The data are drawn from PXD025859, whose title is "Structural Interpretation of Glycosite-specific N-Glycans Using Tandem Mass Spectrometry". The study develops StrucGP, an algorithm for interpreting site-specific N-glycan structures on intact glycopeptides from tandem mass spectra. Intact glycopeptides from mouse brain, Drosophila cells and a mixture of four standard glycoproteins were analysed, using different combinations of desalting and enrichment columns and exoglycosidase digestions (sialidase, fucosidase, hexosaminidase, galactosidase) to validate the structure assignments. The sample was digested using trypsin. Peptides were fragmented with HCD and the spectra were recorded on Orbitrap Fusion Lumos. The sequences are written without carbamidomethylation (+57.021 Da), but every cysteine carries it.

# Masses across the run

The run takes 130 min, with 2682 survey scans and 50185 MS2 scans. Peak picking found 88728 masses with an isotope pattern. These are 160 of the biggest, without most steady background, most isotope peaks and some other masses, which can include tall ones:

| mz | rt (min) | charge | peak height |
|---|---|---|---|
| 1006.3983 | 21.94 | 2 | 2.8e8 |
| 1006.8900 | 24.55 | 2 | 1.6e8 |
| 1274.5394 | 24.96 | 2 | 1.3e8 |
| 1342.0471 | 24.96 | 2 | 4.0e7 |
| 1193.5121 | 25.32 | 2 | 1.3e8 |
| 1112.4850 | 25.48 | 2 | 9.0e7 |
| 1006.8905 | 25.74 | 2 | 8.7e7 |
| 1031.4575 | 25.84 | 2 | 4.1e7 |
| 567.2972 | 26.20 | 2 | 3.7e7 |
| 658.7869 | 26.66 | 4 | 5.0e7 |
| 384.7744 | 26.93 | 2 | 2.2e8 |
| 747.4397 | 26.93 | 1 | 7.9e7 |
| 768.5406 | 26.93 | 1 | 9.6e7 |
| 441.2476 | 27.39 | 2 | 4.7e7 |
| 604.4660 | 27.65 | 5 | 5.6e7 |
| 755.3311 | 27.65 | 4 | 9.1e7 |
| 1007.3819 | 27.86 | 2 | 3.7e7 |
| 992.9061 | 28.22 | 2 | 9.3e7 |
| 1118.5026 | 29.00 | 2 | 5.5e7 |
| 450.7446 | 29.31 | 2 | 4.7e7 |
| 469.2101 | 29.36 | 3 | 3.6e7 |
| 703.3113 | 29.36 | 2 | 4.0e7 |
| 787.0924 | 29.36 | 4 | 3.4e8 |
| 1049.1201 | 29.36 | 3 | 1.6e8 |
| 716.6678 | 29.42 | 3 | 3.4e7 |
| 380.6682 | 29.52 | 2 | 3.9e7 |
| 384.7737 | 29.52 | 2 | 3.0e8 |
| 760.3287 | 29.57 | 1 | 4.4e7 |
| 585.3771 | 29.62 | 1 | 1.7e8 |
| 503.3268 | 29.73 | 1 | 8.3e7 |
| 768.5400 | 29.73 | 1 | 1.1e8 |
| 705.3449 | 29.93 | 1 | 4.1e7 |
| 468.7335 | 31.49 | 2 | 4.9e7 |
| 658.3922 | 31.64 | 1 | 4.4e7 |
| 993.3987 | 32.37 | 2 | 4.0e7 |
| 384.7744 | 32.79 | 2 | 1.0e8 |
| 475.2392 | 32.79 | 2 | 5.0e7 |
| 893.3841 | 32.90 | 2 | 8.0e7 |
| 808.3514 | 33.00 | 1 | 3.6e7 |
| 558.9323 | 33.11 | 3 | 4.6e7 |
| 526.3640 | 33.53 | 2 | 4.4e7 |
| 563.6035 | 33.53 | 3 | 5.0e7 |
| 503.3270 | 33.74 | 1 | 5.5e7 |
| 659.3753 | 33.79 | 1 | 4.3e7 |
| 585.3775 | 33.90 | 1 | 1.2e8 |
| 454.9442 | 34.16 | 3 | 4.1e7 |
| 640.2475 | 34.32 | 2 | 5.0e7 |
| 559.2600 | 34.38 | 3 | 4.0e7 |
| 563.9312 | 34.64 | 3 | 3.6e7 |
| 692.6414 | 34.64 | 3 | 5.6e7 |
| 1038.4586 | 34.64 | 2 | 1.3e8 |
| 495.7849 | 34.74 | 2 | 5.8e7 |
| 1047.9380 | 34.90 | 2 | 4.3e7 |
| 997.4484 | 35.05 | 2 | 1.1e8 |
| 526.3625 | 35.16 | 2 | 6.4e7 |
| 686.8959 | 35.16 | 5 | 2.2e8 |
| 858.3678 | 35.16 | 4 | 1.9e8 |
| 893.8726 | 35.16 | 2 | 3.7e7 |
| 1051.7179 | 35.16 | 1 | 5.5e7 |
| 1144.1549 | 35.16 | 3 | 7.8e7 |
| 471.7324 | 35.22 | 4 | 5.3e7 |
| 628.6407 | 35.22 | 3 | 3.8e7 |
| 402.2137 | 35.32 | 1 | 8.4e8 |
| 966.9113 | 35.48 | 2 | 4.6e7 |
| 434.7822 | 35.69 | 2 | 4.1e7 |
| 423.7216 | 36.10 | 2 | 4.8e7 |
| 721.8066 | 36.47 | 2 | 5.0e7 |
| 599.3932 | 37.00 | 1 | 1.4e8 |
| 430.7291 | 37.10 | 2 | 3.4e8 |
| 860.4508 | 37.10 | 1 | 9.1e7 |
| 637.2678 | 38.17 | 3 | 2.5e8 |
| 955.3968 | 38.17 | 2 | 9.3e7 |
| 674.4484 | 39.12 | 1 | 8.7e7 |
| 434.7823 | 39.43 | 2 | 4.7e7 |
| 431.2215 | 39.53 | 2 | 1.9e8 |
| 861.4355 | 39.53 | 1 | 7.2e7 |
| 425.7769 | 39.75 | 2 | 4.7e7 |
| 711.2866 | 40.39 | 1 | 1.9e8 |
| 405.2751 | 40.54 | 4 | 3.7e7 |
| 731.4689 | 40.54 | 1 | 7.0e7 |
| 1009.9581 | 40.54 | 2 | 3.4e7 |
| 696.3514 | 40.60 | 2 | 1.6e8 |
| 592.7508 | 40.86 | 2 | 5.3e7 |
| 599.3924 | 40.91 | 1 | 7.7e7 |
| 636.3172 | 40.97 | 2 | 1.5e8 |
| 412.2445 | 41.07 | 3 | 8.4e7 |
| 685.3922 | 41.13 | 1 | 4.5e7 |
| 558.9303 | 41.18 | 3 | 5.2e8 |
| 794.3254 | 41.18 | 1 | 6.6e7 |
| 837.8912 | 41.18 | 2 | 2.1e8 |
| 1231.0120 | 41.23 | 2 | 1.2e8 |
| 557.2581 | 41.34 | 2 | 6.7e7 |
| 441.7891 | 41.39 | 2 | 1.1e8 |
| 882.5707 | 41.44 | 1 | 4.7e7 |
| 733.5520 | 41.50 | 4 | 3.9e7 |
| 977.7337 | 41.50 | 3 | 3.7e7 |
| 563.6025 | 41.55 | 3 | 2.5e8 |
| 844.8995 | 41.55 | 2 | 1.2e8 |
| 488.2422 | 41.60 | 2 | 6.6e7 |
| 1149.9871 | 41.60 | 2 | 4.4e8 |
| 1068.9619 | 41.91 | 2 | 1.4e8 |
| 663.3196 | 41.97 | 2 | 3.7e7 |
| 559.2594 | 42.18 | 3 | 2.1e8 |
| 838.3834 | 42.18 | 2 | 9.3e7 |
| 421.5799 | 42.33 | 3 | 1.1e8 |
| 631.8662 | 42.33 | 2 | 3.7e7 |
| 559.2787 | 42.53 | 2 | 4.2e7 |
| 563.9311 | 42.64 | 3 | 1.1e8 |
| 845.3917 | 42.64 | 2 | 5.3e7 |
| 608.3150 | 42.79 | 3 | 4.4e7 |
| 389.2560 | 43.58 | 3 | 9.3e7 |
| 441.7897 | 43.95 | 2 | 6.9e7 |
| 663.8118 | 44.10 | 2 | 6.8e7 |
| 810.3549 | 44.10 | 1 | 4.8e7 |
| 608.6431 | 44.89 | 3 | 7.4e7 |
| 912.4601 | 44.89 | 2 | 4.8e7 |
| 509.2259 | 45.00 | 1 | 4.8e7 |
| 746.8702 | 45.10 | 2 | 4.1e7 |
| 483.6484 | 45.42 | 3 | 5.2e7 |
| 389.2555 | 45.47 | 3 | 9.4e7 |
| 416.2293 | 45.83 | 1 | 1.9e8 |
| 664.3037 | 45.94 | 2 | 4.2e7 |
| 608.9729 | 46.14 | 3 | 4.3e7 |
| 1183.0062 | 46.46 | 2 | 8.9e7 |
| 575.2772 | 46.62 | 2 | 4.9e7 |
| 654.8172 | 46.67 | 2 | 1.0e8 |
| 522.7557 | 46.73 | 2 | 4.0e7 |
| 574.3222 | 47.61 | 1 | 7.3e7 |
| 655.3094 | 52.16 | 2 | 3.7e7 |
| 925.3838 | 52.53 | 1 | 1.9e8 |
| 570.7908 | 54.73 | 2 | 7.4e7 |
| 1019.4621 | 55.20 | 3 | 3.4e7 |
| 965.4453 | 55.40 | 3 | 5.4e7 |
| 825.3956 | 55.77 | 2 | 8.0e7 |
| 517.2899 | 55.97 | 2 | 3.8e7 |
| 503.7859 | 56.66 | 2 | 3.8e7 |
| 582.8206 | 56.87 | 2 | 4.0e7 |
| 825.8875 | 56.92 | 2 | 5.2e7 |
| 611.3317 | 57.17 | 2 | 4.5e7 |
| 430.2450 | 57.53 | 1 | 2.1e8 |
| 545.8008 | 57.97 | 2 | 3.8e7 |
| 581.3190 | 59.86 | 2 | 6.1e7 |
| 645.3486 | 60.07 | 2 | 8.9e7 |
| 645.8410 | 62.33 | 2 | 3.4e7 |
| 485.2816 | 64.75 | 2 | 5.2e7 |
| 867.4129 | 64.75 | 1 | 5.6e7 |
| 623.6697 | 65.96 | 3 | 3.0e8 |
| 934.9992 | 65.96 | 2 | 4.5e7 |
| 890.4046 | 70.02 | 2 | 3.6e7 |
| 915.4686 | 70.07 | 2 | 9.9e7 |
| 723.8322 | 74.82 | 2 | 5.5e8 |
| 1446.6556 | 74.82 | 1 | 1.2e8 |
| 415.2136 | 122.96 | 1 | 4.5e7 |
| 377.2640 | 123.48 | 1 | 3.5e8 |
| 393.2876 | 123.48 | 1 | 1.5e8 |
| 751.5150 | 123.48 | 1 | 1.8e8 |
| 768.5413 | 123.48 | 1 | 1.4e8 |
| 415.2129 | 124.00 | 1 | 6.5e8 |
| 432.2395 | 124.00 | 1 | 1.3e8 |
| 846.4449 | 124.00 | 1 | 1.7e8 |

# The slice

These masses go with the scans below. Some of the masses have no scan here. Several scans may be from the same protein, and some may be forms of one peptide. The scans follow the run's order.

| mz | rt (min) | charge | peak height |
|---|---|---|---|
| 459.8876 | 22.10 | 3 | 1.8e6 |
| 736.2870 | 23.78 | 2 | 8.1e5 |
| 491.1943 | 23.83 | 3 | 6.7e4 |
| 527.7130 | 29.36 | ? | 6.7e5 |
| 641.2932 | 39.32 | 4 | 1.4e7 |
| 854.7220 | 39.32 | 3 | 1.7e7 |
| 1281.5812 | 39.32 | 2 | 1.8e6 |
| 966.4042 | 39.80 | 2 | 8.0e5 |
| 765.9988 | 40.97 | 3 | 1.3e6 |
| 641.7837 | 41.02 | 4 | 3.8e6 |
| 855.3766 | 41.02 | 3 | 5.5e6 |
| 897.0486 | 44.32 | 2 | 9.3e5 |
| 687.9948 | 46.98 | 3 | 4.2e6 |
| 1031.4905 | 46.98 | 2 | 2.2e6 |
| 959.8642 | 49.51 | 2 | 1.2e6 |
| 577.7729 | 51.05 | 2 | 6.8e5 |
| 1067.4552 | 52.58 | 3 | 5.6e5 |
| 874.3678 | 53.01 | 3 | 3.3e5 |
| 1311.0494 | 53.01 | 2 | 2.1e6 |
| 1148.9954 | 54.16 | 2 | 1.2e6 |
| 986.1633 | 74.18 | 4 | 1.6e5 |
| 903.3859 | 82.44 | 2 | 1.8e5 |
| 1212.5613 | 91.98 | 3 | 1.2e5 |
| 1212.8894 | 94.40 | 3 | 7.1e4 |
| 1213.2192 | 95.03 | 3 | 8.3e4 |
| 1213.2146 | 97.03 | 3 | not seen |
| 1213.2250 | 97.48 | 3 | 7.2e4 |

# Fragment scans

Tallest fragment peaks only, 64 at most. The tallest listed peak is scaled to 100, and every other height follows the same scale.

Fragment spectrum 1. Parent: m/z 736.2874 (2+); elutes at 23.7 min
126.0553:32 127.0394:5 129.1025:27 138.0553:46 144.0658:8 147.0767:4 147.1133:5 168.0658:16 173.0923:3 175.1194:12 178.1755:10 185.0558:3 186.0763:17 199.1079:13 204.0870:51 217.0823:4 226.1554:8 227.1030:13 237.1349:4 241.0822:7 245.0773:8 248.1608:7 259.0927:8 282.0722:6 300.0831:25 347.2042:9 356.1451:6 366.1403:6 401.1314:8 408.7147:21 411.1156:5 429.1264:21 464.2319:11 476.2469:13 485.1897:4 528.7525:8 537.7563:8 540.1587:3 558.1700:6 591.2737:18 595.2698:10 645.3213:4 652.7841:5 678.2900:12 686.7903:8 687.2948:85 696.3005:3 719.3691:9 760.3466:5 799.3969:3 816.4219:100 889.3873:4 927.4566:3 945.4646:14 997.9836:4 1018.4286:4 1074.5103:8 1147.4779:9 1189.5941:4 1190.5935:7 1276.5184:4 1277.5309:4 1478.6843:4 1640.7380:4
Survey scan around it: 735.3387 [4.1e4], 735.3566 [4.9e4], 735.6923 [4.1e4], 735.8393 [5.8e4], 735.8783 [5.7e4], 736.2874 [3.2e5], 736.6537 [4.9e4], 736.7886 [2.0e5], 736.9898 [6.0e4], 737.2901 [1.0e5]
Assignments: y1 = 175.1194; y3 = 347.2042; y4 = 476.2469; y5 = 591.2737; y6 = 719.3691; y7 = 816.4219; y7 2+ = 408.7147; y8 = 945.4646; y9 = 1074.5103; y9 2+ = 537.7563; y10 2+ = 595.2698; y11 2+ = 652.7841; y7-NH3 = 799.3969; y8-H2O = 927.4566; y8-H2O 2+ = 464.2319; y9-H2O 2+ = 528.7525; b2-H3PO4 = 185.0558; b3-H3PO4 = 300.0831; b4-H3PO4 = 429.1264; b5-H3PO4 = 558.1700; prec-H3PO4 2+ = 687.2948; int. TA = 173.0923; int. EP-CO = 199.1079; int. DE-CO = 217.0823; int. PK = 226.1554; int. EP = 227.1030; int. EE-H2O = 241.0822; int. DE = 245.0773; int. EE = 259.0927; int. EEP = 356.1451
Best hit: S[Phospho]DDEEPKDETAR
P(correct): 99%
Runners-up: none
Protein: Membrane-associated progesterone receptor component 1 (Pgrmc1, O55022)

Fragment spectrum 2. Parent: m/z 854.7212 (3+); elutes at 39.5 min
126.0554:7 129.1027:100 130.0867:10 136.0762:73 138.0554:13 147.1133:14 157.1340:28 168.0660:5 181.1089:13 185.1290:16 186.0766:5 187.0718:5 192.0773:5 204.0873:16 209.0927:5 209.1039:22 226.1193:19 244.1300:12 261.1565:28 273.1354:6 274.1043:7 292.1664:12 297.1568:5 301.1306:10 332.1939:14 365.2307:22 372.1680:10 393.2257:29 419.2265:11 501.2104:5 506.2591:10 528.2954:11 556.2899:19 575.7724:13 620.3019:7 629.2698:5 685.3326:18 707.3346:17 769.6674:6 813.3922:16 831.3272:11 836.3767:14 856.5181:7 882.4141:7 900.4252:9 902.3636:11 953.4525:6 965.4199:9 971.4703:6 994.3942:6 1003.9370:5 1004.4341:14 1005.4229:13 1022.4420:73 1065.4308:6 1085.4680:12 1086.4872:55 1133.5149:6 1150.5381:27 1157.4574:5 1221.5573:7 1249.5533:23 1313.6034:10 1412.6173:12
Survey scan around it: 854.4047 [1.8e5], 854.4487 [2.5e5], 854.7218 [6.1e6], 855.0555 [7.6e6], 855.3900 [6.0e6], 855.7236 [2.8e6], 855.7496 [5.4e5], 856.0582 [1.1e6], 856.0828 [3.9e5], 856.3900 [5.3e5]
Assignments: y1 = 147.1133; y2 = 261.1565; y3 = 332.1939; y4 = 419.2265; y5 = 506.2591; y6 = 620.3019; y7 = 707.3346; y8 = 836.3767; y9 = 965.4199; y10 = 1022.4420; y11 = 1150.5381; y11 2+ = 575.7724; y12 = 1313.6034; y18 2+ = 1003.9370; y19 2+ = 1085.4680; y20 3+ = 769.6674; b2 = 185.1290; b4 = 393.2257; b5 = 556.2899; b6 = 685.3326; b7 = 813.3922; b8 = 900.4252; b9 = 971.4703; b10 = 1086.4872; b11 = 1249.5533; b12 = 1412.6173; y1-H2O = 129.1027; y1-NH3 = 130.0867; y2-NH3 = 244.1300; y10-H2O = 1004.4341; y10-NH3 = 1005.4229; y11-NH3 = 1133.5149; b8-H2O = 882.4141; b9-H2O = 953.4525; a2 = 157.1340; a4 = 365.2307; a5 = 528.2954; a11 = 1221.5573; int. AH-CO = 181.1089; int. AD = 187.0718; int. AH = 209.1039; int. HY-CO = 273.1354; int. SAD = 274.1043; int. YK = 292.1664; int. HY = 301.1306; int. AHY = 372.1680; int. AHYE = 501.2104; imm Y = 136.0762
Best hit: AIAHYEQSADYYKGEESNSSANK
P(correct): 99%
Runners-up: none
Protein: Beta-soluble NSF attachment protein (Napb, P28663) (or a close relative)

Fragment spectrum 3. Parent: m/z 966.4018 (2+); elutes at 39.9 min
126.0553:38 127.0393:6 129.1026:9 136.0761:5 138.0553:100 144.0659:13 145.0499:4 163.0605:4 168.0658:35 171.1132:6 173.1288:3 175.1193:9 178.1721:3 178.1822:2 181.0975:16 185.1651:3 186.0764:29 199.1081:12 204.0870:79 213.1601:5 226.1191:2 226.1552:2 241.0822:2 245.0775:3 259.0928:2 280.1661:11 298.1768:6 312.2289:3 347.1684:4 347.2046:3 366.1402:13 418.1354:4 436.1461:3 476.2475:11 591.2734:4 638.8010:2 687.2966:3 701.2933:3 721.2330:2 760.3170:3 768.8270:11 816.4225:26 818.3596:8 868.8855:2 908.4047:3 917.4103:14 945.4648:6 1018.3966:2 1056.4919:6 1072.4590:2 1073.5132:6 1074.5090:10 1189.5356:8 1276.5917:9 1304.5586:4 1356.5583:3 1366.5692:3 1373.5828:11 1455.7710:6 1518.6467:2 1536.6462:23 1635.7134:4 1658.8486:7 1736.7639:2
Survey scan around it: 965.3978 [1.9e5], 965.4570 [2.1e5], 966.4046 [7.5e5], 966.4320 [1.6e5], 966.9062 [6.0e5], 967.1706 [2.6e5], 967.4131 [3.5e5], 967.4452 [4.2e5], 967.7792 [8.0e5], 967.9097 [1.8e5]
Against scan 1, this peptide measures about 460.23 Da heavier. Recurring here: scan 1's y1, y3, y4, y5, y7, y8 and y9.
Assignments: y1 = 175.1193; y3 = 347.2046; y4 = 476.2475; y5 = 591.2734; y7 = 816.4225; y8 = 945.4648; y9 = 1074.5090; y10 = 1189.5356; y11 = 1304.5586; b2 = 199.1081; b3 = 298.1768; y9-H2O = 1056.4919; y12-H3PO4 = 1373.5828; y12-H3PO4 2+ = 687.2966; y13-H3PO4 = 1536.6462; y13-H3PO4 2+ = 768.8270; y14-H3PO4 = 1635.7134; y14-H3PO4 2+ = 818.3596; y15-H3PO4 = 1736.7639; y15-H3PO4 2+ = 868.8855; b2-H2O = 181.0975; b3-H2O = 280.1661; b7-H3PO4 = 760.3170; b9-H3PO4 = 1018.3966; a2 = 171.1132; prec-H3PO4 2+ = 917.4103; imm Y = 136.0761
Best hit: PTVYS[Phospho]DDEEPKDETAR
P(correct): 99%
Runners-up: none
Protein: Membrane-associated progesterone receptor component 1 (Pgrmc1, O55022)

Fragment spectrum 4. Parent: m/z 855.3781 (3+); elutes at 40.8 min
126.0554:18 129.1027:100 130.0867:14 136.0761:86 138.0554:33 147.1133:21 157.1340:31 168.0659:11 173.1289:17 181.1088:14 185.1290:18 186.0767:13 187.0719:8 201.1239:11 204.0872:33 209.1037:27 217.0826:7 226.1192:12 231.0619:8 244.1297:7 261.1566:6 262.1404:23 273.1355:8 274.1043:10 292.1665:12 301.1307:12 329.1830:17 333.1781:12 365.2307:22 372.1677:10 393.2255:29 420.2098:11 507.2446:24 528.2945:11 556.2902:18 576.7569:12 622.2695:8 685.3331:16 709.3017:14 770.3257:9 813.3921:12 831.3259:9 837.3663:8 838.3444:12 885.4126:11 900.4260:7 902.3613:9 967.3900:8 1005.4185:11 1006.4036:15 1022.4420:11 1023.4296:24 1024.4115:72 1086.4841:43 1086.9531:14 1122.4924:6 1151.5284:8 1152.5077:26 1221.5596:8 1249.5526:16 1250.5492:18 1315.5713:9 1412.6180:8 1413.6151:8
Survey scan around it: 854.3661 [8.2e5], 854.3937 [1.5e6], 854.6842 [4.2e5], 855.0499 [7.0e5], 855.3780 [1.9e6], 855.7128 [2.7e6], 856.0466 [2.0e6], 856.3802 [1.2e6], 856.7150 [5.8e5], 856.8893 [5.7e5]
Against scan 2, the neutral mass is about 1.97 Da heavier. Recurring here: scan 2's b5, b6, b7, b8, b10, b11, b12 and y1. Moved by the same mass: that scan's y6 to 622.2695, y7 to 709.3017, y8 to 838.3444, y9 to 967.3900, y10 to 1024.4115.
Assignments: y1 = 147.1133; y2 = 262.1404; y3 = 333.1781; y4 = 420.2098; y5 = 507.2446; y6 = 622.2695; y7 = 709.3017; y8 = 838.3444; y9 = 967.3900; y10 = 1024.4115; y11 = 1152.5077; y11 2+ = 576.7569; y12 = 1315.5713; y20 3+ = 770.3257; b2 = 185.1290; b4 = 393.2255; b5 = 556.2902; b6 = 685.3331; b7 = 813.3921; b8 = 900.4260; b10 = 1086.4841; b11 = 1249.5526; b12 = 1412.6180; y1-H2O = 129.1027; y1-NH3 = 130.0867; y2-H2O = 244.1297; y10-H2O = 1006.4036; a2 = 157.1340; a4 = 365.2307; a5 = 528.2945; a11 = 1221.5596; int. AH-CO = 181.1088; int. AD = 187.0719; int. AH = 209.1037; int. ES = 217.0826; int. HY-CO = 273.1355; int. SAD = 274.1043; int. YK = 292.1665; int. HY = 301.1307; int. AHY = 372.1677; imm Y = 136.0761; b11 iso1 = 1250.5492; b12 iso1 = 1413.6151
Best hit: AIAHYEQSADYYKGEESN[Deamidated]SSAN[Deamidated]K
P(correct): 99%
Runners-up: none
Protein: Beta-soluble NSF attachment protein (Napb, P28663) (or a close relative)

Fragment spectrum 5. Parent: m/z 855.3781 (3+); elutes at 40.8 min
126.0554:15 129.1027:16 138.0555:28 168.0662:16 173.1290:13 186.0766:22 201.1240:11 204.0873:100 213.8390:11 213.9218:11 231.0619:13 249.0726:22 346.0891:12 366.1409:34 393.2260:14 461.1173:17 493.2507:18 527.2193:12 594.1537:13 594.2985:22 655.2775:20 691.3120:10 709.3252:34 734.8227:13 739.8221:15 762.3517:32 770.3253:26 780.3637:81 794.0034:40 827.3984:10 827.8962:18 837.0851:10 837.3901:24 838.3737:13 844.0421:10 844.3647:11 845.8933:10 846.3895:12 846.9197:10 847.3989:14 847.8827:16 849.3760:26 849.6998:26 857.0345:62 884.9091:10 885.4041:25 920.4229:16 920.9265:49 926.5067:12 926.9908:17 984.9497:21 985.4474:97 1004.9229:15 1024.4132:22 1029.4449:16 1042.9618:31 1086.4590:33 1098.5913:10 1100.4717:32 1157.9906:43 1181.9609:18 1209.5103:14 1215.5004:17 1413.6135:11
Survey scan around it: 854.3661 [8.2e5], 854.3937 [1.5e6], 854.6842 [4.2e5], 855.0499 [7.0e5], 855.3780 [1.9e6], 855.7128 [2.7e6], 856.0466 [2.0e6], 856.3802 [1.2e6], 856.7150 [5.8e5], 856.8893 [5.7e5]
Assignments: y10 = 1024.4132; y13 2+ = 739.8221; y18 2+ = 1004.9229; y19 2+ = 1086.4590; y20 3+ = 770.3253; y21 3+ = 794.0034; b4 = 393.2260; b18 2+ = 1029.4449; b22 2+ = 1209.5103; y1-H2O = 129.1027; b13-NH3 2+ = 762.3517; prec-H2O 3+ = 849.3760; prec-NH3 3+ = 849.6998
Best hit: AIAHYEQSADYYKGEESN[Deamidated]SSAN[Deamidated]K
P(correct): 35%
Runners-up: none
Protein: Beta-soluble NSF attachment protein (Napb, P28663) (or a close relative), if the peptide is right

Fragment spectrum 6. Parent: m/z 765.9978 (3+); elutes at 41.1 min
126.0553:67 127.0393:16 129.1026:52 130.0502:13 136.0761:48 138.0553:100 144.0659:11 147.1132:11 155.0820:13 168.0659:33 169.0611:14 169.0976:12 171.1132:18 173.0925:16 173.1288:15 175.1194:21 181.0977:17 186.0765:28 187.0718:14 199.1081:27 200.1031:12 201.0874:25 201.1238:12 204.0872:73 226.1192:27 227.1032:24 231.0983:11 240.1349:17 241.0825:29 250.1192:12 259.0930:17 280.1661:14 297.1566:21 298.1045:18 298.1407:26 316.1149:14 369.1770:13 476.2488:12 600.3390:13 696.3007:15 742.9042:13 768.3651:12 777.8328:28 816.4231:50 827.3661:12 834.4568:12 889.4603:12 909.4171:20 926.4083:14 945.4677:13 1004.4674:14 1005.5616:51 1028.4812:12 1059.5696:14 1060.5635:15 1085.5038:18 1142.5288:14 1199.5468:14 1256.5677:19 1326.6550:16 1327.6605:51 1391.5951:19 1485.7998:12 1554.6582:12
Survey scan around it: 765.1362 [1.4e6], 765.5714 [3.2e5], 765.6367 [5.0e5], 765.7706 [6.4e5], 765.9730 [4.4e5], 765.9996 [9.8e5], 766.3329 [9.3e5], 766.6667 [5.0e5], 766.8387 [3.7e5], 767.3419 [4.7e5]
Against scan 3, this peptide measures about 364.18 Da heavier. Shared peaks include scan 3's y1, y4, y7 and y8.
Assignments: y1 = 175.1194; y4 = 476.2488; y7 = 816.4231; y8 = 945.4677; y12 = 1391.5951; y12 2+ = 696.3007; y13 = 1554.6582; y13 2+ = 777.8328; y14 2+ = 827.3661; b2 = 187.0718; b3 = 316.1149; b2-H2O = 169.0611; b3-H2O = 298.1045; imm Y = 136.0761
Best hit: EGEEPTVYSDDEEPKDETAR
P(correct): 99%
Runners-up: none
Protein: Membrane-associated progesterone receptor component 1 (Pgrmc1, O55022)

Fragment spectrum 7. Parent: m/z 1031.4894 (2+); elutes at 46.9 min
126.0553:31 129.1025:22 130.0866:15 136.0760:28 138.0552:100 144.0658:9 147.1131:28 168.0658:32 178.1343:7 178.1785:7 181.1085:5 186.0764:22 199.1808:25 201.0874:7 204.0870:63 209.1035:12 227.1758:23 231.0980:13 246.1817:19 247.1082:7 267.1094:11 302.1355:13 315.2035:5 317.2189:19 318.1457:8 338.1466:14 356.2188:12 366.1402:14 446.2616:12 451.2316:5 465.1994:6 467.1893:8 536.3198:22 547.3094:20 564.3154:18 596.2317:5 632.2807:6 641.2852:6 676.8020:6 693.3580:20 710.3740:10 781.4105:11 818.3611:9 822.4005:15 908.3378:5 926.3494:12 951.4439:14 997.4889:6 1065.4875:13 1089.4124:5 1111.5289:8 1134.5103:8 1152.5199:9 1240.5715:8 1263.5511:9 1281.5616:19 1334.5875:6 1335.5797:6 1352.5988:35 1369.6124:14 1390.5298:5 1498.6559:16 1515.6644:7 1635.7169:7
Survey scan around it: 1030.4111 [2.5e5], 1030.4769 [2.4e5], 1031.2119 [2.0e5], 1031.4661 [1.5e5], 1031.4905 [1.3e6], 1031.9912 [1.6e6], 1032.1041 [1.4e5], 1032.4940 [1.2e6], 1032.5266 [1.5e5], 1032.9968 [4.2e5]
Assignments: y1 = 147.1131; y2 = 246.1817; y3 = 317.2189; y4 = 446.2616; y5 = 547.3094; y6 = 710.3740; y7 = 781.4105; y9 = 997.4889; y10 = 1111.5289; y11 = 1240.5715; y12 = 1369.6124; y13 = 1498.6559; y14 = 1635.7169; y14 2+ = 818.3611; b2 = 227.1758; b3 = 356.2188; b5 = 564.3154; b6 = 693.3580; b7 = 822.4005; b8 = 951.4439; b9 = 1065.4875; b10 = 1152.5199; b11 = 1281.5616; b11 2+ = 641.2852; b12 = 1352.5988; b12 2+ = 676.8020; b13 = 1515.6644; y1-H2O = 129.1025; y1-NH3 = 130.0866; b10-H2O = 1134.5103; b11-H2O = 1263.5511; b11-H2O 2+ = 632.2807; b12-H2O = 1334.5875; b12-NH3 = 1335.5797; a2 = 199.1808; a5 = 536.3198; int. AH-CO = 181.1085; int. EA = 201.0874; int. AH = 209.1035; int. TE = 231.0980; int. HE = 267.1094; int. TEA = 302.1355; int. EAH = 338.1466; int. LEAH = 451.2316; int. EAYT = 465.1994; int. EAHE = 467.1893; imm Y = 136.0760
Best hit: LLEAHEEQ[Deamidated]NSEAYTEAVK
P(correct): 99%
Runners-up: none
Protein: Beta-soluble NSF attachment protein (Napb, P28663)

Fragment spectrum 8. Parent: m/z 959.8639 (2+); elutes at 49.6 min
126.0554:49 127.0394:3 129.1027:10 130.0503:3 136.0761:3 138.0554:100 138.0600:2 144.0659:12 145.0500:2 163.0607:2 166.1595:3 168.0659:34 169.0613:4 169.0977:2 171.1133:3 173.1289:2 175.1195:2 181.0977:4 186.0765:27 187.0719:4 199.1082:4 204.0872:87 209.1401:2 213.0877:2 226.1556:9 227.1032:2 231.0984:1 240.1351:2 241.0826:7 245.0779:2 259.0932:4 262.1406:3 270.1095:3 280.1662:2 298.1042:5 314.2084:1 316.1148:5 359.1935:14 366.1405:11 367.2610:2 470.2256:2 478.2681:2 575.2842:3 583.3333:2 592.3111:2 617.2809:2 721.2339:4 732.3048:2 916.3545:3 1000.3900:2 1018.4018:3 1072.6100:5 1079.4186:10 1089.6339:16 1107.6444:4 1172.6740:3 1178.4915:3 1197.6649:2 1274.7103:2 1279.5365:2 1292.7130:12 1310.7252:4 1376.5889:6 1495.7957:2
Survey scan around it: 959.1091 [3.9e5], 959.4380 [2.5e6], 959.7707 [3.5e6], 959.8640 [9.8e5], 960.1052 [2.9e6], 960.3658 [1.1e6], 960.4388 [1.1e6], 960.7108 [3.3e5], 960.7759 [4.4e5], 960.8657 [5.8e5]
Assignments: y2 = 262.1406; y3 = 359.1935; y5 = 617.2809; y6 = 732.3048; b2 = 187.0719; b3 = 316.1148; y4-H2O = 470.2256; y8-H3PO4 = 916.3545; y9-H3PO4 = 1079.4186; y10-H3PO4 = 1178.4915; y11-H3PO4 = 1279.5365; y12-H3PO4 = 1376.5889; b2-H2O = 169.0613; b3-H2O = 298.1042; imm Y = 136.0761
Best hit: EGEEPTVYS[Phospho]DDEEPKD
P(correct): 85%
Runners-up: none
Protein: Membrane-associated progesterone receptor component 1 (Pgrmc1, O55022)

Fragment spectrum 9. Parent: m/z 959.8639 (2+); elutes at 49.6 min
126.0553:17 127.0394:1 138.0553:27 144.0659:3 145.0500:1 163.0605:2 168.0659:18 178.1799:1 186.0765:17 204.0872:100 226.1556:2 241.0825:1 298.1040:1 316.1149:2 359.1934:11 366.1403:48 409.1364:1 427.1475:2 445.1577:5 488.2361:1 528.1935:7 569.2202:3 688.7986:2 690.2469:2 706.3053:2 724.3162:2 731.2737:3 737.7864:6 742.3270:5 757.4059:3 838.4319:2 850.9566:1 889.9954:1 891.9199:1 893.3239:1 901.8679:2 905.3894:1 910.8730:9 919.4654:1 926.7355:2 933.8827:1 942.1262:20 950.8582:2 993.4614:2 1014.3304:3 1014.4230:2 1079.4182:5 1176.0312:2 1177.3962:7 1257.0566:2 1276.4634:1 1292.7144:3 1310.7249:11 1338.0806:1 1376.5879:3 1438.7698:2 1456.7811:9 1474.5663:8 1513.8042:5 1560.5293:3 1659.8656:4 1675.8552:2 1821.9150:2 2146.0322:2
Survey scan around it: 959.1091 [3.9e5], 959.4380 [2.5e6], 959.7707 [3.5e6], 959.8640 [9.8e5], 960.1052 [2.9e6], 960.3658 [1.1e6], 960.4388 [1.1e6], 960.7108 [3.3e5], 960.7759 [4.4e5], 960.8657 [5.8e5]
Compared with scan 6, the neutral mass is about 377.26 Da lighter. Shared peaks include scan 6's b3. Shifted by that mass: scan 6's y12 to 1014.3304 (y8 here), y13 to 1177.3962 (y9 here).
Assignments: y3 = 359.1934; y4 = 488.2361; y8 = 1014.3304; y9 = 1177.3962; y10 = 1276.4634; y12 = 1474.5663; y12 2+ = 737.7864; b3 = 316.1149; b4 = 445.1577; b7 = 742.3270; b8 = 905.3894; b13 = 1560.5293; y9-H3PO4 = 1079.4182; y12-H3PO4 = 1376.5879; y12-H3PO4 2+ = 688.7986; b3-H2O = 298.1040; b4-H2O = 427.1475; b7-H2O = 724.3162; prec-H3PO4 2+ = 910.8730; prec-H2O 2+ = 950.8582
Best hit: EGEEPTVYS[Phospho]DDEEPKD
P(correct): 99%
Runners-up: none
Protein: Membrane-associated progesterone receptor component 1 (Pgrmc1, O55022)

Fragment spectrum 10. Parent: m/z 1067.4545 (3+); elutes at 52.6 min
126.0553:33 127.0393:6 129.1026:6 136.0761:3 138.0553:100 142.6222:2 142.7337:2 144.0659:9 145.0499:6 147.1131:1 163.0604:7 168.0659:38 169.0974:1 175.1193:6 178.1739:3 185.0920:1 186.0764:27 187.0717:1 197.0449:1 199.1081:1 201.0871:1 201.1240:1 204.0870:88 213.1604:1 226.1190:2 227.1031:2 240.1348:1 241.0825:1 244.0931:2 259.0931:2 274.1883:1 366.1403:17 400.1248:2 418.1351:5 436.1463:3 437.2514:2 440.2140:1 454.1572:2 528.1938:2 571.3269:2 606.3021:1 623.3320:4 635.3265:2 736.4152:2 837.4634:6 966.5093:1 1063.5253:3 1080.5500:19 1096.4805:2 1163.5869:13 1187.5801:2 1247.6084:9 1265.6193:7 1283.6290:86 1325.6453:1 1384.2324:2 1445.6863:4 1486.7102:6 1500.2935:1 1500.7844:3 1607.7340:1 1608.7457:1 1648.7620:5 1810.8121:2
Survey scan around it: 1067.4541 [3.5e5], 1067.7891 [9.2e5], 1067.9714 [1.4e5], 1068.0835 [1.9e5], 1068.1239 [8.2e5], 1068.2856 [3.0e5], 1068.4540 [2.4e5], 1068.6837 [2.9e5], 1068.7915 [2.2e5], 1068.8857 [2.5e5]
Assignments: y1 = 175.1193; y2 = 274.1883; y3 = 437.2514; y4 = 623.3320; y5 = 736.4152; y6 = 837.4634; y7 = 966.5093; b2 = 244.0931; y4-NH3 = 606.3021; b4-H2O = 440.2140; HexNAc fragment = 138.0553; HexNAc fragment = 144.0659; HexNAc-2H2O = 168.0659; HexNAc-H2O = 186.0764; HexNAc = 204.0870; HexHexNAc = 366.1403; Hex2HexNAc = 528.1938; Y0 = 1080.5500; Y1 = 1283.6290; Y2 = 1486.7102; Y3 = 1648.7620; Y4 = 1810.8121; imm Y = 136.0761
Best hit: NETIWYVR, glycosylated (about 2118 Da of glycan, composition uncertain), taking the precursor as the M+2 isotope peak
P(correct): 90%
Runners-up: none
Protein: V-type proton ATPase subunit e 2 (Atp6v0e2, Q91XE7)

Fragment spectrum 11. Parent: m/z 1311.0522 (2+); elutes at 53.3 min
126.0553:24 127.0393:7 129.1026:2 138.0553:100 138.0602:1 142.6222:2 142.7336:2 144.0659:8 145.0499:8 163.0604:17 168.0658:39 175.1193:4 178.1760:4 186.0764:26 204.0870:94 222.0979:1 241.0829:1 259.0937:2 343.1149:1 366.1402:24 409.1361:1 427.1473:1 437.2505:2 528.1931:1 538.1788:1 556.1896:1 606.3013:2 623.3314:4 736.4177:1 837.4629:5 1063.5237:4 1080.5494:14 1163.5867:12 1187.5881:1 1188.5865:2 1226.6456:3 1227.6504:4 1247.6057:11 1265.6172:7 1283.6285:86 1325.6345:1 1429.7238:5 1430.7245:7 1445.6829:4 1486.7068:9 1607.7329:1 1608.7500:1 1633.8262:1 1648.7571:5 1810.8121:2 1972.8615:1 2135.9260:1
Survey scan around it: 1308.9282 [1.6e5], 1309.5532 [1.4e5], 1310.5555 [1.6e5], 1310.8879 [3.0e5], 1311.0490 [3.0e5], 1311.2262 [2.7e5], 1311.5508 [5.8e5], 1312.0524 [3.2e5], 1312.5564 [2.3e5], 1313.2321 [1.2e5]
Assignments: y1 = 175.1193; y3 = 437.2505; y4 = 623.3314; y5 = 736.4177; y6 = 837.4629; y4-NH3 = 606.3013; HexNAc fragment = 138.0553; HexNAc fragment = 144.0659; HexNAc-2H2O = 168.0658; HexNAc-H2O = 186.0764; HexNAc = 204.0870; HexHexNAc = 366.1402; Hex2HexNAc = 528.1931; Y0 = 1080.5494; Y1 = 1283.6285; Y2 = 1486.7068; Y3 = 1648.7571; Y4 = 1810.8121; Y5 = 1972.8615
Best hit: NETIWYVR carrying about 1541 Da of N-glycan of unsettled composition
P(correct): 90%
Runners-up: none
Protein: V-type proton ATPase subunit e 2 (Atp6v0e2, Q91XE7)

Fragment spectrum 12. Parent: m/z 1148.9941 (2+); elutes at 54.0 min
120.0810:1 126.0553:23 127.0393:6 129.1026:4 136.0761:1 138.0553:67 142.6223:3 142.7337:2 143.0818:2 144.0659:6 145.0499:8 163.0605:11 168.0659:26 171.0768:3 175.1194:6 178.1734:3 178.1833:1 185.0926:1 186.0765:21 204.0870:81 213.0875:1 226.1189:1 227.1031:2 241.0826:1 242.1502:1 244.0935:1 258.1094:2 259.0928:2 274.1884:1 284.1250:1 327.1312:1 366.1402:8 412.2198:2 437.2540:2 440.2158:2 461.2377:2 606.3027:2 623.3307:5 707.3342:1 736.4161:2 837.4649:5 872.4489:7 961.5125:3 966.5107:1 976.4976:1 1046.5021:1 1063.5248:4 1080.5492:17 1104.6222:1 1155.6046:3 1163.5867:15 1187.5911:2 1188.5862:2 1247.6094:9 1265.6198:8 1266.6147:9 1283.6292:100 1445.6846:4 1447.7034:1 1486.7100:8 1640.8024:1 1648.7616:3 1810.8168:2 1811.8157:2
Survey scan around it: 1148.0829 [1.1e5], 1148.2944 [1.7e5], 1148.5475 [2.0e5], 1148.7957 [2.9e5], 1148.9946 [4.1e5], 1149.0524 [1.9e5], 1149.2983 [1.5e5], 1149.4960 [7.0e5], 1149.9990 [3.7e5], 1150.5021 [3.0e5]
Assignments: y1 = 175.1194; y2 = 274.1884; y3 = 437.2540; y4 = 623.3307; y5 = 736.4161; y6 = 837.4649; y7 = 966.5107; b2 = 244.0935; y4-NH3 = 606.3027; b3-H2O = 327.1312; b4-H2O = 440.2158; HexNAc fragment = 138.0553; HexNAc fragment = 144.0659; HexNAc-2H2O = 168.0659; HexNAc-H2O = 186.0765; HexNAc = 204.0870; HexHexNAc = 366.1402; Y0 = 1080.5492; Y1 = 1283.6292; Y2 = 1486.7100; Y3 = 1648.7616; Y4 = 1810.8168; imm Y = 136.0761; Y4 iso1 = 1811.8157
Best hit: N[Glycan:HexNAc2Hex5]ETIWYVR
P(correct): 90%
Runners-up: none
Protein: V-type proton ATPase subunit e 2 (Atp6v0e2, Q91XE7)

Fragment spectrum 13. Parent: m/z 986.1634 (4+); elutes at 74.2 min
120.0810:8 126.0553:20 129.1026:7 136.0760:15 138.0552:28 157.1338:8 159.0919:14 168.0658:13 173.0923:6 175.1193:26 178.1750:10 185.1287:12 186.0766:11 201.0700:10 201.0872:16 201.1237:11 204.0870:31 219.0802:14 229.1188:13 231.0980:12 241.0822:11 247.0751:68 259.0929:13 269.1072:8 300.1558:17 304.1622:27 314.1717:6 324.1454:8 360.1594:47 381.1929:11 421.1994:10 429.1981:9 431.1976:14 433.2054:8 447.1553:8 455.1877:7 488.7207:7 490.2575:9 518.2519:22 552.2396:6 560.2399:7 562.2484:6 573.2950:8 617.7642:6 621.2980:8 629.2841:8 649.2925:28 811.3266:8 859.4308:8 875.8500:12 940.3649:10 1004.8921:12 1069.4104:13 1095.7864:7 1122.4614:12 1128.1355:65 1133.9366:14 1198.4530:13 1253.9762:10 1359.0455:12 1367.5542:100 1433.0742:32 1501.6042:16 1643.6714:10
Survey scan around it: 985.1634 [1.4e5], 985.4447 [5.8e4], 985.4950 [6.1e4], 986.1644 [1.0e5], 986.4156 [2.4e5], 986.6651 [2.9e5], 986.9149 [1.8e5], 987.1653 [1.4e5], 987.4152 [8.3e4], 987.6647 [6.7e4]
Assignments: y1 = 175.1193; y2 = 304.1622; y3 = 433.2054; y4 = 562.2484; y7 2+ = 488.7207; y9 2+ = 617.7642; y10 3+ = 455.1877; y12 2+ = 811.3266; y13 2+ = 875.8500; y14 2+ = 940.3649; y15 2+ = 1004.8921; y16 2+ = 1069.4104; y17 2+ = 1133.9366; y18 2+ = 1198.4530; y21 2+ = 1367.5542; y22 2+ = 1433.0742; y23 2+ = 1501.6042; y25 3+ = 1095.7864; y26 3+ = 1128.1355; b2 = 247.0751; b3 = 360.1594; b4 = 431.1976; b5 = 560.2399; y19-NH3 2+ = 1253.9762; y21-NH3 2+ = 1359.0455; a2 = 219.0802; int. LA-CO = 157.1338; int. AE-CO = 173.0923; int. LA = 185.1287; int. AE = 201.0872; int. DL-CO = 201.1237; int. DL = 229.1188; int. EE-CO = 231.0980; int. EE-H2O = 241.0822; int. EE = 259.0929; int. HM = 269.1072; int. DLA = 300.1558; int. LAE = 314.1717; int. WH = 324.1454; int. PPW = 381.1929; int. PWH = 421.1994; int. DLAE = 429.1981; int. PPWH = 518.2519; int. PWHM = 552.2396; int. PPWHM = 649.2925; imm W = 159.0919
Best hit: MDLAEPPWHMPLQEEEEEEEEEEEEREEEER
P(correct): 99%
Runners-up: none
Protein: Podocalyxin-like protein 2 (Podxl2, Q8CAE9)

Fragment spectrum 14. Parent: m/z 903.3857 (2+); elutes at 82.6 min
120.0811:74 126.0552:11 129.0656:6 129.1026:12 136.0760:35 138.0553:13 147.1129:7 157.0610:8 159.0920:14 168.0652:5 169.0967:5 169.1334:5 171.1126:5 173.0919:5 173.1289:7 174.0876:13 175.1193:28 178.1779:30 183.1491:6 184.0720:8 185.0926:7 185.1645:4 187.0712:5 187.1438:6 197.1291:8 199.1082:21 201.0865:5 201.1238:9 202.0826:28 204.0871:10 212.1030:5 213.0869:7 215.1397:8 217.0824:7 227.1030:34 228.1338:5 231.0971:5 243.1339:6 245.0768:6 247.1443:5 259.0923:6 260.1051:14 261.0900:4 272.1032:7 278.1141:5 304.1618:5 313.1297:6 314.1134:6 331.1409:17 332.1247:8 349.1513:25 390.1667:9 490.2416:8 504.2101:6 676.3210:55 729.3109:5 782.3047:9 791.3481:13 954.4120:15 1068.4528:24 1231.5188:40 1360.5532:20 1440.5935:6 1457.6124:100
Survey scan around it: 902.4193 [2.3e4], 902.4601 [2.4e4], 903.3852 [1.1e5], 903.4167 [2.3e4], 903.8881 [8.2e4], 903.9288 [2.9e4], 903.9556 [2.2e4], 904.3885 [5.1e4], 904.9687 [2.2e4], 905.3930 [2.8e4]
Assignments: y1 = 175.1193; y2 = 304.1618; y3 = 490.2416; y4 = 676.3210; y5 = 791.3481; y6 = 954.4120; y7 = 1068.4528; y8 = 1231.5188; y9 = 1360.5532; y10 = 1457.6124; y10 2+ = 729.3109; b2 = 202.0826; b3 = 349.1513; y10-NH3 = 1440.5935; b2-H2O = 184.0720; b3-H2O = 331.1409; b3-NH3 = 332.1247; a2 = 174.0876; int. PE-CO = 199.1082; int. PE = 227.1030; int. YN = 278.1141; int. PEY = 390.1667; int. PEYN = 504.2101; int. PEYNYD = 782.3047; imm F = 120.0811; imm Y = 136.0760; imm W = 159.0920
Best hit: NSFPEYNYDWWER
P(correct): 99%
Runners-up: none
Protein: Secretogranin-1 (Chgb, P16014)

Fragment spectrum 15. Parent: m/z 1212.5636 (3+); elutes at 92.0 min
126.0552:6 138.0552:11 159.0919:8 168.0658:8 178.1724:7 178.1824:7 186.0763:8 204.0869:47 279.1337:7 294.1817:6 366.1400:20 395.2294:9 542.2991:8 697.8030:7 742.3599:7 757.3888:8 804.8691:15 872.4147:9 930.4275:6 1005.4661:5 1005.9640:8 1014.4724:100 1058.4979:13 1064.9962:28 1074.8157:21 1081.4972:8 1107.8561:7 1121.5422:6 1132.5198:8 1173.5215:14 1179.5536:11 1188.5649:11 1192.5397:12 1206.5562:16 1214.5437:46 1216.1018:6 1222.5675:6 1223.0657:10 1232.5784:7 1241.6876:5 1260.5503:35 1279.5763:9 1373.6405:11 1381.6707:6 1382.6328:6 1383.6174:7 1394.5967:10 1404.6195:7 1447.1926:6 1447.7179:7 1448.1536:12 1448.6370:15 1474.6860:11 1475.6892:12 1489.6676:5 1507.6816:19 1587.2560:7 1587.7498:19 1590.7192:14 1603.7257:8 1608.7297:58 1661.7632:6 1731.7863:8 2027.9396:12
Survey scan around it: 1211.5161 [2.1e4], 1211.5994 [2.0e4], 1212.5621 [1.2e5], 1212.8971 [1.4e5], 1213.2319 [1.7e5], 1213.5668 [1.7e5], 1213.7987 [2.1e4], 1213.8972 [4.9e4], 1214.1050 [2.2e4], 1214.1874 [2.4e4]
Assignments: y2 = 294.1817; y3 = 395.2294; y4 = 542.2991; y6 = 757.3888; y7 = 872.4147; y8 = 1058.4979; y9 = 1173.5215; y10 = 1260.5503; y11 = 1373.6405; y12 = 1474.6860; y13 = 1603.7257; y14 = 1731.7863; y15 2+ = 930.4275; y17 = 2027.9396; y17 2+ = 1014.4724; y18 2+ = 1064.9962; y19 2+ = 1121.5422; y21 2+ = 1222.5675; y28 2+ = 1661.7632; b10 = 1192.5397; b11 = 1279.5763; b12 = 1394.5967; b12 2+ = 697.8030; b13 = 1507.6816; b14 = 1608.7297; b14 2+ = 804.8691; b19 2+ = 1081.4972; b21 2+ = 1188.5649; b24 2+ = 1382.6328; y17-H2O 2+ = 1005.4661; y17-NH3 2+ = 1005.9640; b13-H2O = 1489.6676; b14-H2O = 1590.7192; b21-H2O 2+ = 1179.5536; b22-H2O 2+ = 1223.0657; prec-H2O 3+ = 1206.5562; imm W = 159.0919; y12 iso1 = 1475.6892
Best hit: EALKDEYDDLSDLTPAQQETLSDWDSQFTFK
P(correct): 99%
Runners-up: none
Protein: Membrane-associated progesterone receptor component 1 (Pgrmc1, O55022)

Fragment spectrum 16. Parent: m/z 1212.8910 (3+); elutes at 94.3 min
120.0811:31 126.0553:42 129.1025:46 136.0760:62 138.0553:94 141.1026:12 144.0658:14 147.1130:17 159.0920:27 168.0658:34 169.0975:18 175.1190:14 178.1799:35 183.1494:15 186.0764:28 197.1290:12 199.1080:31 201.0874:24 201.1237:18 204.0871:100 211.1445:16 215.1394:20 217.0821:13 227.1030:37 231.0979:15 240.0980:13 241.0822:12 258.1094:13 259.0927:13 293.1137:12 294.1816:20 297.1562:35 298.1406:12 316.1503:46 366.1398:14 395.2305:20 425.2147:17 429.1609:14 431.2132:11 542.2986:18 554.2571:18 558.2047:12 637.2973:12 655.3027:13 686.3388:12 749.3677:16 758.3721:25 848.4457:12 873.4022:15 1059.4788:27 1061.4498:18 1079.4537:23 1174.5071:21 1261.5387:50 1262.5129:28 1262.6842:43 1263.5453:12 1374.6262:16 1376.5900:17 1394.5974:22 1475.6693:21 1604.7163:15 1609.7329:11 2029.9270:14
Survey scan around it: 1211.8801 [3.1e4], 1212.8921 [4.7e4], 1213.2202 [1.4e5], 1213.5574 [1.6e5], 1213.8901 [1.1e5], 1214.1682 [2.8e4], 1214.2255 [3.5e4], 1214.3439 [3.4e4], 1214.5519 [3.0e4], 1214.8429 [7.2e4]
Against scan 15, this peptide measures about 0.98 Da heavier. The peaks in common include scan 15's b12, y2, y3 and y4. Moved by the same mass: scan 15's y6 to 758.3721, y7 to 873.4022, y8 to 1059.4788, y9 to 1174.5071, y10 to 1261.5387.
Assignments: y1 = 147.1130; y2 = 294.1816; y3 = 395.2305; y4 = 542.2986; y6 = 758.3721; y7 = 873.4022; y8 = 1059.4788; y9 = 1174.5071; y10 = 1261.5387; y11 = 1374.6262; y12 = 1475.6693; y13 = 1604.7163; b2 = 201.0874; b6 = 686.3388; b9 = 1079.4537; b12 = 1394.5974; y1-H2O = 129.1025; b9-H2O = 1061.4498; b12-H2O = 1376.5900; int. PAQ = 297.1562; int. DLS-H2O = 298.1406; int. DLS = 316.1503; int. PAQQ = 425.2147; int. ETLS = 431.2132; int. PAQQE = 554.2571; int. PAQQET = 655.3027; imm F = 120.0811; imm Y = 136.0760; imm W = 159.0920
Best hit: EALKDEYDDLSDLTPAQQETLSDWDSQ[Deamidated]FTFK
P(correct): 95%
Runners-up: none
Protein: Membrane-associated progesterone receptor component 1 (Pgrmc1, O55022)

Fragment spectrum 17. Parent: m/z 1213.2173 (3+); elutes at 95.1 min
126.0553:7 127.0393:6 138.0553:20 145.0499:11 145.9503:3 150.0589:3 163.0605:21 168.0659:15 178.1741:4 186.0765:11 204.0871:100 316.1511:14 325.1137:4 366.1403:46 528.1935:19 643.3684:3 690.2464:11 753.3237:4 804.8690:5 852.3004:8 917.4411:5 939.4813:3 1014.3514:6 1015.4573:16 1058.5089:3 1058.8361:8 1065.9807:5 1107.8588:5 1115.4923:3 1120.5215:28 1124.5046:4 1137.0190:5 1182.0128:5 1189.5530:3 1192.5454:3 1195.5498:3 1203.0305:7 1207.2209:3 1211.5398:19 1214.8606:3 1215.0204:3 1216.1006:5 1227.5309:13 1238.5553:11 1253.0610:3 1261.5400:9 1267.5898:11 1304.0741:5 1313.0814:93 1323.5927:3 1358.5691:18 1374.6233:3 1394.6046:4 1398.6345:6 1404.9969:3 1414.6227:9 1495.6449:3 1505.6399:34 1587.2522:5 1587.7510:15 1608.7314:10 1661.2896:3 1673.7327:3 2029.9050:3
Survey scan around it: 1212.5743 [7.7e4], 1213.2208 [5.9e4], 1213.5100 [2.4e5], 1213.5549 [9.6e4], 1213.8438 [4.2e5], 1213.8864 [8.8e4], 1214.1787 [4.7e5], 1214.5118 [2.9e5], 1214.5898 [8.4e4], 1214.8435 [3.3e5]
Assignments: y10 = 1261.5400; y11 = 1374.6233; y17 = 2029.9050; y17 2+ = 1015.4573; y18 2+ = 1065.9807; b10 = 1192.5454; b12 = 1394.6046; b14 = 1608.7314; b14 2+ = 804.8690; prec-H2O 3+ = 1207.2209
Best hit: EALKDEYDDLSDLTPAQQ[Deamidated]ETLSDWDSQ[Deamidated]FTFK
P(correct): 30%
Runners-up: EALKDEYDDLSDLTPAQ[Deamidated]QETLSDWDSQ[Deamidated]FTFK 25%
Protein: Membrane-associated progesterone receptor component 1 (Pgrmc1, O55022), if the peptide is right

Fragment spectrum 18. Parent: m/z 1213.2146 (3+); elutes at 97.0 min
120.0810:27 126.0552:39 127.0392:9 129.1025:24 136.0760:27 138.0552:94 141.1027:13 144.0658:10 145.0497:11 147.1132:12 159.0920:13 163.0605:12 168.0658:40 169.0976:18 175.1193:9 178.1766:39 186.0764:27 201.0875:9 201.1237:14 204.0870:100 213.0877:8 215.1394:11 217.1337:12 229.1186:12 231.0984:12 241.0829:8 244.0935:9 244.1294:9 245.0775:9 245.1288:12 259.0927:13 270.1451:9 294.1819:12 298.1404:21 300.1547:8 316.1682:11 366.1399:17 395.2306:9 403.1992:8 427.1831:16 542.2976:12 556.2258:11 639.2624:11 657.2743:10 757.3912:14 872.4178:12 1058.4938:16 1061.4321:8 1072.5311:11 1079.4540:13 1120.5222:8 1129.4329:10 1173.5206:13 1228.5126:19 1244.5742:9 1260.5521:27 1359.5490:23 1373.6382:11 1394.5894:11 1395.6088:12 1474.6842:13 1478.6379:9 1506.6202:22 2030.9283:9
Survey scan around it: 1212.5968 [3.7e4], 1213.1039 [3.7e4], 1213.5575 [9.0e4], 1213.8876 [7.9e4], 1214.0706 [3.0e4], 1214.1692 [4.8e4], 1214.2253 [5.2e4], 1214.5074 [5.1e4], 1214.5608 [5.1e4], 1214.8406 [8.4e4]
Assignments: y1 = 147.1132; y2 = 294.1819; y3 = 395.2306; y4 = 542.2976; y6 = 757.3912; y7 = 872.4178; y8 = 1058.4938; y9 = 1173.5206; y10 = 1260.5521; y11 = 1373.6382; y12 = 1474.6842; b2 = 201.0875; b9 = 1079.4540; b12 = 1394.5894; y1-H2O = 129.1025; b5-H2O 2+ = 270.1451; b9-H2O = 1061.4321; int. PAQ[Deamidated] = 298.1404; int. PAQ[Deamidated]Q[Deamidated] = 427.1831; int. PAQ[Deamidated]Q[Deamidated]E = 556.2258; int. PAQ[Deamidated]Q[Deamidated]ET = 657.2743; imm F = 120.0810; imm Y = 136.0760; imm W = 159.0920
Best hit: EALKDEYDDLSDLTPAQ[Deamidated]Q[Deamidated]ETLSDWDSQFTFK
P(correct): 40%
Runners-up: EALKDEYDDLSDLTPAQ[Deamidated]QETLSDWDSQFTFK selected as M+1 25%; EALKDEYDDLSDLTPAQQ[Deamidated]ETLSDWDSQFTFK selected as M+1 20%
Protein: Membrane-associated progesterone receptor component 1 (Pgrmc1, O55022)

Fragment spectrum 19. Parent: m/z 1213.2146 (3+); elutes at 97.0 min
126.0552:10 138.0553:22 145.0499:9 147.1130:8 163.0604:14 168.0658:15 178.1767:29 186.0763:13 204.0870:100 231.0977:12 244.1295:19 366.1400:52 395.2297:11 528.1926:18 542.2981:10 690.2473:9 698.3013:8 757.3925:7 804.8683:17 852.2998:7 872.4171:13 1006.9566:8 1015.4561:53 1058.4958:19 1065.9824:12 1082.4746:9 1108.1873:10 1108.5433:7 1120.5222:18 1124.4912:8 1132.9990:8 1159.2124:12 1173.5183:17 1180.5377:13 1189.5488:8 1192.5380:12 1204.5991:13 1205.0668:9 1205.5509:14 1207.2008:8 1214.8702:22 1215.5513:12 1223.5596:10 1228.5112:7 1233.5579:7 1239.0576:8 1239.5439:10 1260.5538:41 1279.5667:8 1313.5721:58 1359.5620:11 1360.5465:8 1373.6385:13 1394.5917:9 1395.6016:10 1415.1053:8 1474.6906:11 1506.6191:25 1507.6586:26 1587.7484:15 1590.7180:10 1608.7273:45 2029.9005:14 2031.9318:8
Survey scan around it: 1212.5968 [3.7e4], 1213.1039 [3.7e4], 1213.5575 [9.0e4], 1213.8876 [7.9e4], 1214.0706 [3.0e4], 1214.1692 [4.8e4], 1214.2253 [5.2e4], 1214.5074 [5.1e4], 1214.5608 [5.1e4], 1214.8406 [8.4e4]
Relative to scan 16, this peptide measures about 0.97 Da heavier. Shared peaks include scan 16's b12, y1, y3 and y4.
Assignments: y1 = 147.1130; y3 = 395.2297; y4 = 542.2981; y6 = 757.3925; y7 = 872.4171; y8 = 1058.4958; y9 = 1173.5183; y10 = 1260.5538; y11 = 1373.6385; y12 = 1474.6906; y17 = 2029.9005; y17 2+ = 1015.4561; y18 2+ = 1065.9824; y21 2+ = 1223.5596; b10 = 1192.5380; b11 = 1279.5667; b12 = 1394.5917; b14 = 1608.7273; b14 2+ = 804.8683; b19 2+ = 1082.4746; b20 2+ = 1132.9990; b21 2+ = 1189.5488; b14-H2O = 1590.7180; b20-NH3 2+ = 1124.4912; b21-H2O 2+ = 1180.5377; prec-H2O 3+ = 1207.2008; int. ET = 231.0977; int. KD = 244.1295; b12 iso1 = 1395.6016
Best hit: EALKDEYDDLSDLTPAQ[Deamidated]Q[Deamidated]ETLSDWDSQFTFK
P(correct): 95%
Runners-up: none
Protein: Membrane-associated progesterone receptor component 1 (Pgrmc1, O55022)

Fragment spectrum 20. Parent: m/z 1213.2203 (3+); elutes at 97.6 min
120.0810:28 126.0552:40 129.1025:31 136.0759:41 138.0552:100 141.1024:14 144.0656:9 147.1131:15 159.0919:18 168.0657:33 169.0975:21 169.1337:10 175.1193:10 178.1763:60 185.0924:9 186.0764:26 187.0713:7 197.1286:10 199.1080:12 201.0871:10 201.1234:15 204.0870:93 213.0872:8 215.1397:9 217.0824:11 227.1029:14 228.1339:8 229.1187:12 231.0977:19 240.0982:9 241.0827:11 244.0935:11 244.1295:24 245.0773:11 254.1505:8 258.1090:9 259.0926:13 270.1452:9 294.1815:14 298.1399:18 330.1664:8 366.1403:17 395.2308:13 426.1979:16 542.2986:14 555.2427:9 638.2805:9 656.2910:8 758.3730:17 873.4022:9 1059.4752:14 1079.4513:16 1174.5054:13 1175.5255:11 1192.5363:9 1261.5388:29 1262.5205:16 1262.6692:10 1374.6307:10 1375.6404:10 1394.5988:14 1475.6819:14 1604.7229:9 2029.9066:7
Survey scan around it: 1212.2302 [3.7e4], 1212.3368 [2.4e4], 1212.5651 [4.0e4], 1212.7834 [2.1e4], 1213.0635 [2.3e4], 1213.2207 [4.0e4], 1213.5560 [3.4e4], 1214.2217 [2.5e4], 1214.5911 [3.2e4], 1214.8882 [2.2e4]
Assignments: y1 = 147.1131; y2 = 294.1815; y3 = 395.2308; y4 = 542.2986; y6 = 758.3730; y7 = 873.4022; y8 = 1059.4752; y9 = 1174.5054; y10 = 1261.5388; y11 = 1374.6307; y12 = 1475.6819; y13 = 1604.7229; y17 = 2029.9066; b2 = 201.0871; b9 = 1079.4513; b10 = 1192.5363; b12 = 1394.5988; y1-H2O = 129.1025; b5-H2O 2+ = 270.1452; b10-NH3 = 1175.5255; int. PAQ[Deamidated] = 298.1399; int. DLT = 330.1664; int. PAQ[Deamidated]Q = 426.1979; int. PAQ[Deamidated]QE = 555.2427; int. PAQ[Deamidated]QET = 656.2910; imm F = 120.0810; imm Y = 136.0759; imm W = 159.0919; y11 iso1 = 1375.6404
Best hit: EALKDEYDDLSDLTPAQ[Deamidated]QETLSDWDSQ[Deamidated]FTFK
P(correct): 45%
Runners-up: EALKDEYDDLSDLTPAQQ[Deamidated]ETLSDWDSQ[Deamidated]FTFK 35%; EALKDEYDDLSDLTPAQQETLSDWDSQ[Deamidated]FTFK selected as M+1 15%
Protein: Membrane-associated progesterone receptor component 1 (Pgrmc1, O55022)

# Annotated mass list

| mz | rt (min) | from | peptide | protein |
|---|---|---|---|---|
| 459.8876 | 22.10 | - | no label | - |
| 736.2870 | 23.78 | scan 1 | S[Phospho]DDEEPKDETAR | Pgrmc1 |
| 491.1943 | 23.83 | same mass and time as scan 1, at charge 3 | S[Phospho]DDEEPKDETAR | Pgrmc1 |
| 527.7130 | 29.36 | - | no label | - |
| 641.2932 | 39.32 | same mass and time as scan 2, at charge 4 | AIAHYEQSADYYKGEESNSSANK | Napb (or a close relative) |
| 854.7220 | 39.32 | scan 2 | AIAHYEQSADYYKGEESNSSANK | Napb (or a close relative) |
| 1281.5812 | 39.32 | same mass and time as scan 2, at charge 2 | AIAHYEQSADYYKGEESNSSANK | Napb (or a close relative) |
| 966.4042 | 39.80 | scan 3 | PTVYS[Phospho]DDEEPKDETAR | Pgrmc1 |
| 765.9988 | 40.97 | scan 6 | EGEEPTVYSDDEEPKDETAR | Pgrmc1 |
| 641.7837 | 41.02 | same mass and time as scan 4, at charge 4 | AIAHYEQSADYYKGEESN[Deamidated]SSAN[Deamidated]K | Napb (or a close relative) |
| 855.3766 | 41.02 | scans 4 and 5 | AIAHYEQSADYYKGEESN[Deamidated]SSAN[Deamidated]K | Napb (or a close relative) |
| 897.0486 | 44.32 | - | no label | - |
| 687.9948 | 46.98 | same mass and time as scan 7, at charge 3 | LLEAHEEQ[Deamidated]NSEAYTEAVK | Napb |
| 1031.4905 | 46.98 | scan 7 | LLEAHEEQ[Deamidated]NSEAYTEAVK | Napb |
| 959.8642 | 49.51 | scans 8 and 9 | EGEEPTVYS[Phospho]DDEEPKD | Pgrmc1 |
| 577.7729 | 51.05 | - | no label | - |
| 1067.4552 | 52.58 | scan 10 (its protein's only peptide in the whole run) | NETIWYVR carrying about 2118 Da of N-glycan of unsettled composition, taking the precursor as the M+2 isotope peak | Atp6v0e2 (rests on one peptide) |
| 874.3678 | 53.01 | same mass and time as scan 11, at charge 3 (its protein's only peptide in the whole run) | NETIWYVR carrying about 1541 Da of N-glycan of unsettled composition | Atp6v0e2 (rests on one peptide) |
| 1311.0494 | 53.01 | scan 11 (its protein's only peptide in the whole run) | NETIWYVR carrying about 1541 Da of N-glycan of unsettled composition | Atp6v0e2 (rests on one peptide) |
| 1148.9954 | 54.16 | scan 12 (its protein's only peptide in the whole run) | N[Glycan:HexNAc2Hex5]ETIWYVR | Atp6v0e2 (rests on one peptide) |
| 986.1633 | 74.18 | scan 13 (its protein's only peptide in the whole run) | MDLAEPPWHMPLQEEEEEEEEEEEEREEEER | Podxl2 (rests on one peptide) |
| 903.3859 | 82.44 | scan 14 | NSFPEYNYDWWER | Chgb |
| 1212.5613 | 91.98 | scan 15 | EALKDEYDDLSDLTPAQQETLSDWDSQFTFK | Pgrmc1 |
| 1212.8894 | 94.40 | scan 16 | EALKDEYDDLSDLTPAQQETLSDWDSQ[Deamidated]FTFK | Pgrmc1 |
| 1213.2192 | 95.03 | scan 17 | EALKDEYDDLSDLTPAQQ[Deamidated]ETLSDWDSQ[Deamidated]FTFK (only a guess) | Pgrmc1, if the peptide is right |
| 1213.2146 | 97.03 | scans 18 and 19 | EALKDEYDDLSDLTPAQ[Deamidated]Q[Deamidated]ETLSDWDSQFTFK | Pgrmc1 |
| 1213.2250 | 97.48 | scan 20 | EALKDEYDDLSDLTPAQ[Deamidated]QETLSDWDSQ[Deamidated]FTFK (modification uncertain) | Pgrmc1 |

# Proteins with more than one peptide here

- Scans 1, 3, 6, 8, 9, 15, 16, 18, 19 and 20: 5 peptides of Membrane-associated progesterone receptor component 1 (Pgrmc1, O55022). These scans cover residues 133-163 and 173-192 of its 195 residues. Scan 17 may belong here too.
- Scans 2, 4 and 7: 2 peptides of Beta-soluble NSF attachment protein (Napb, P28663). These scans cover residues 141-163 and 247-264 of its 298 residues. 1 of the peptides could also come from a close relative. Scan 5 may belong here too.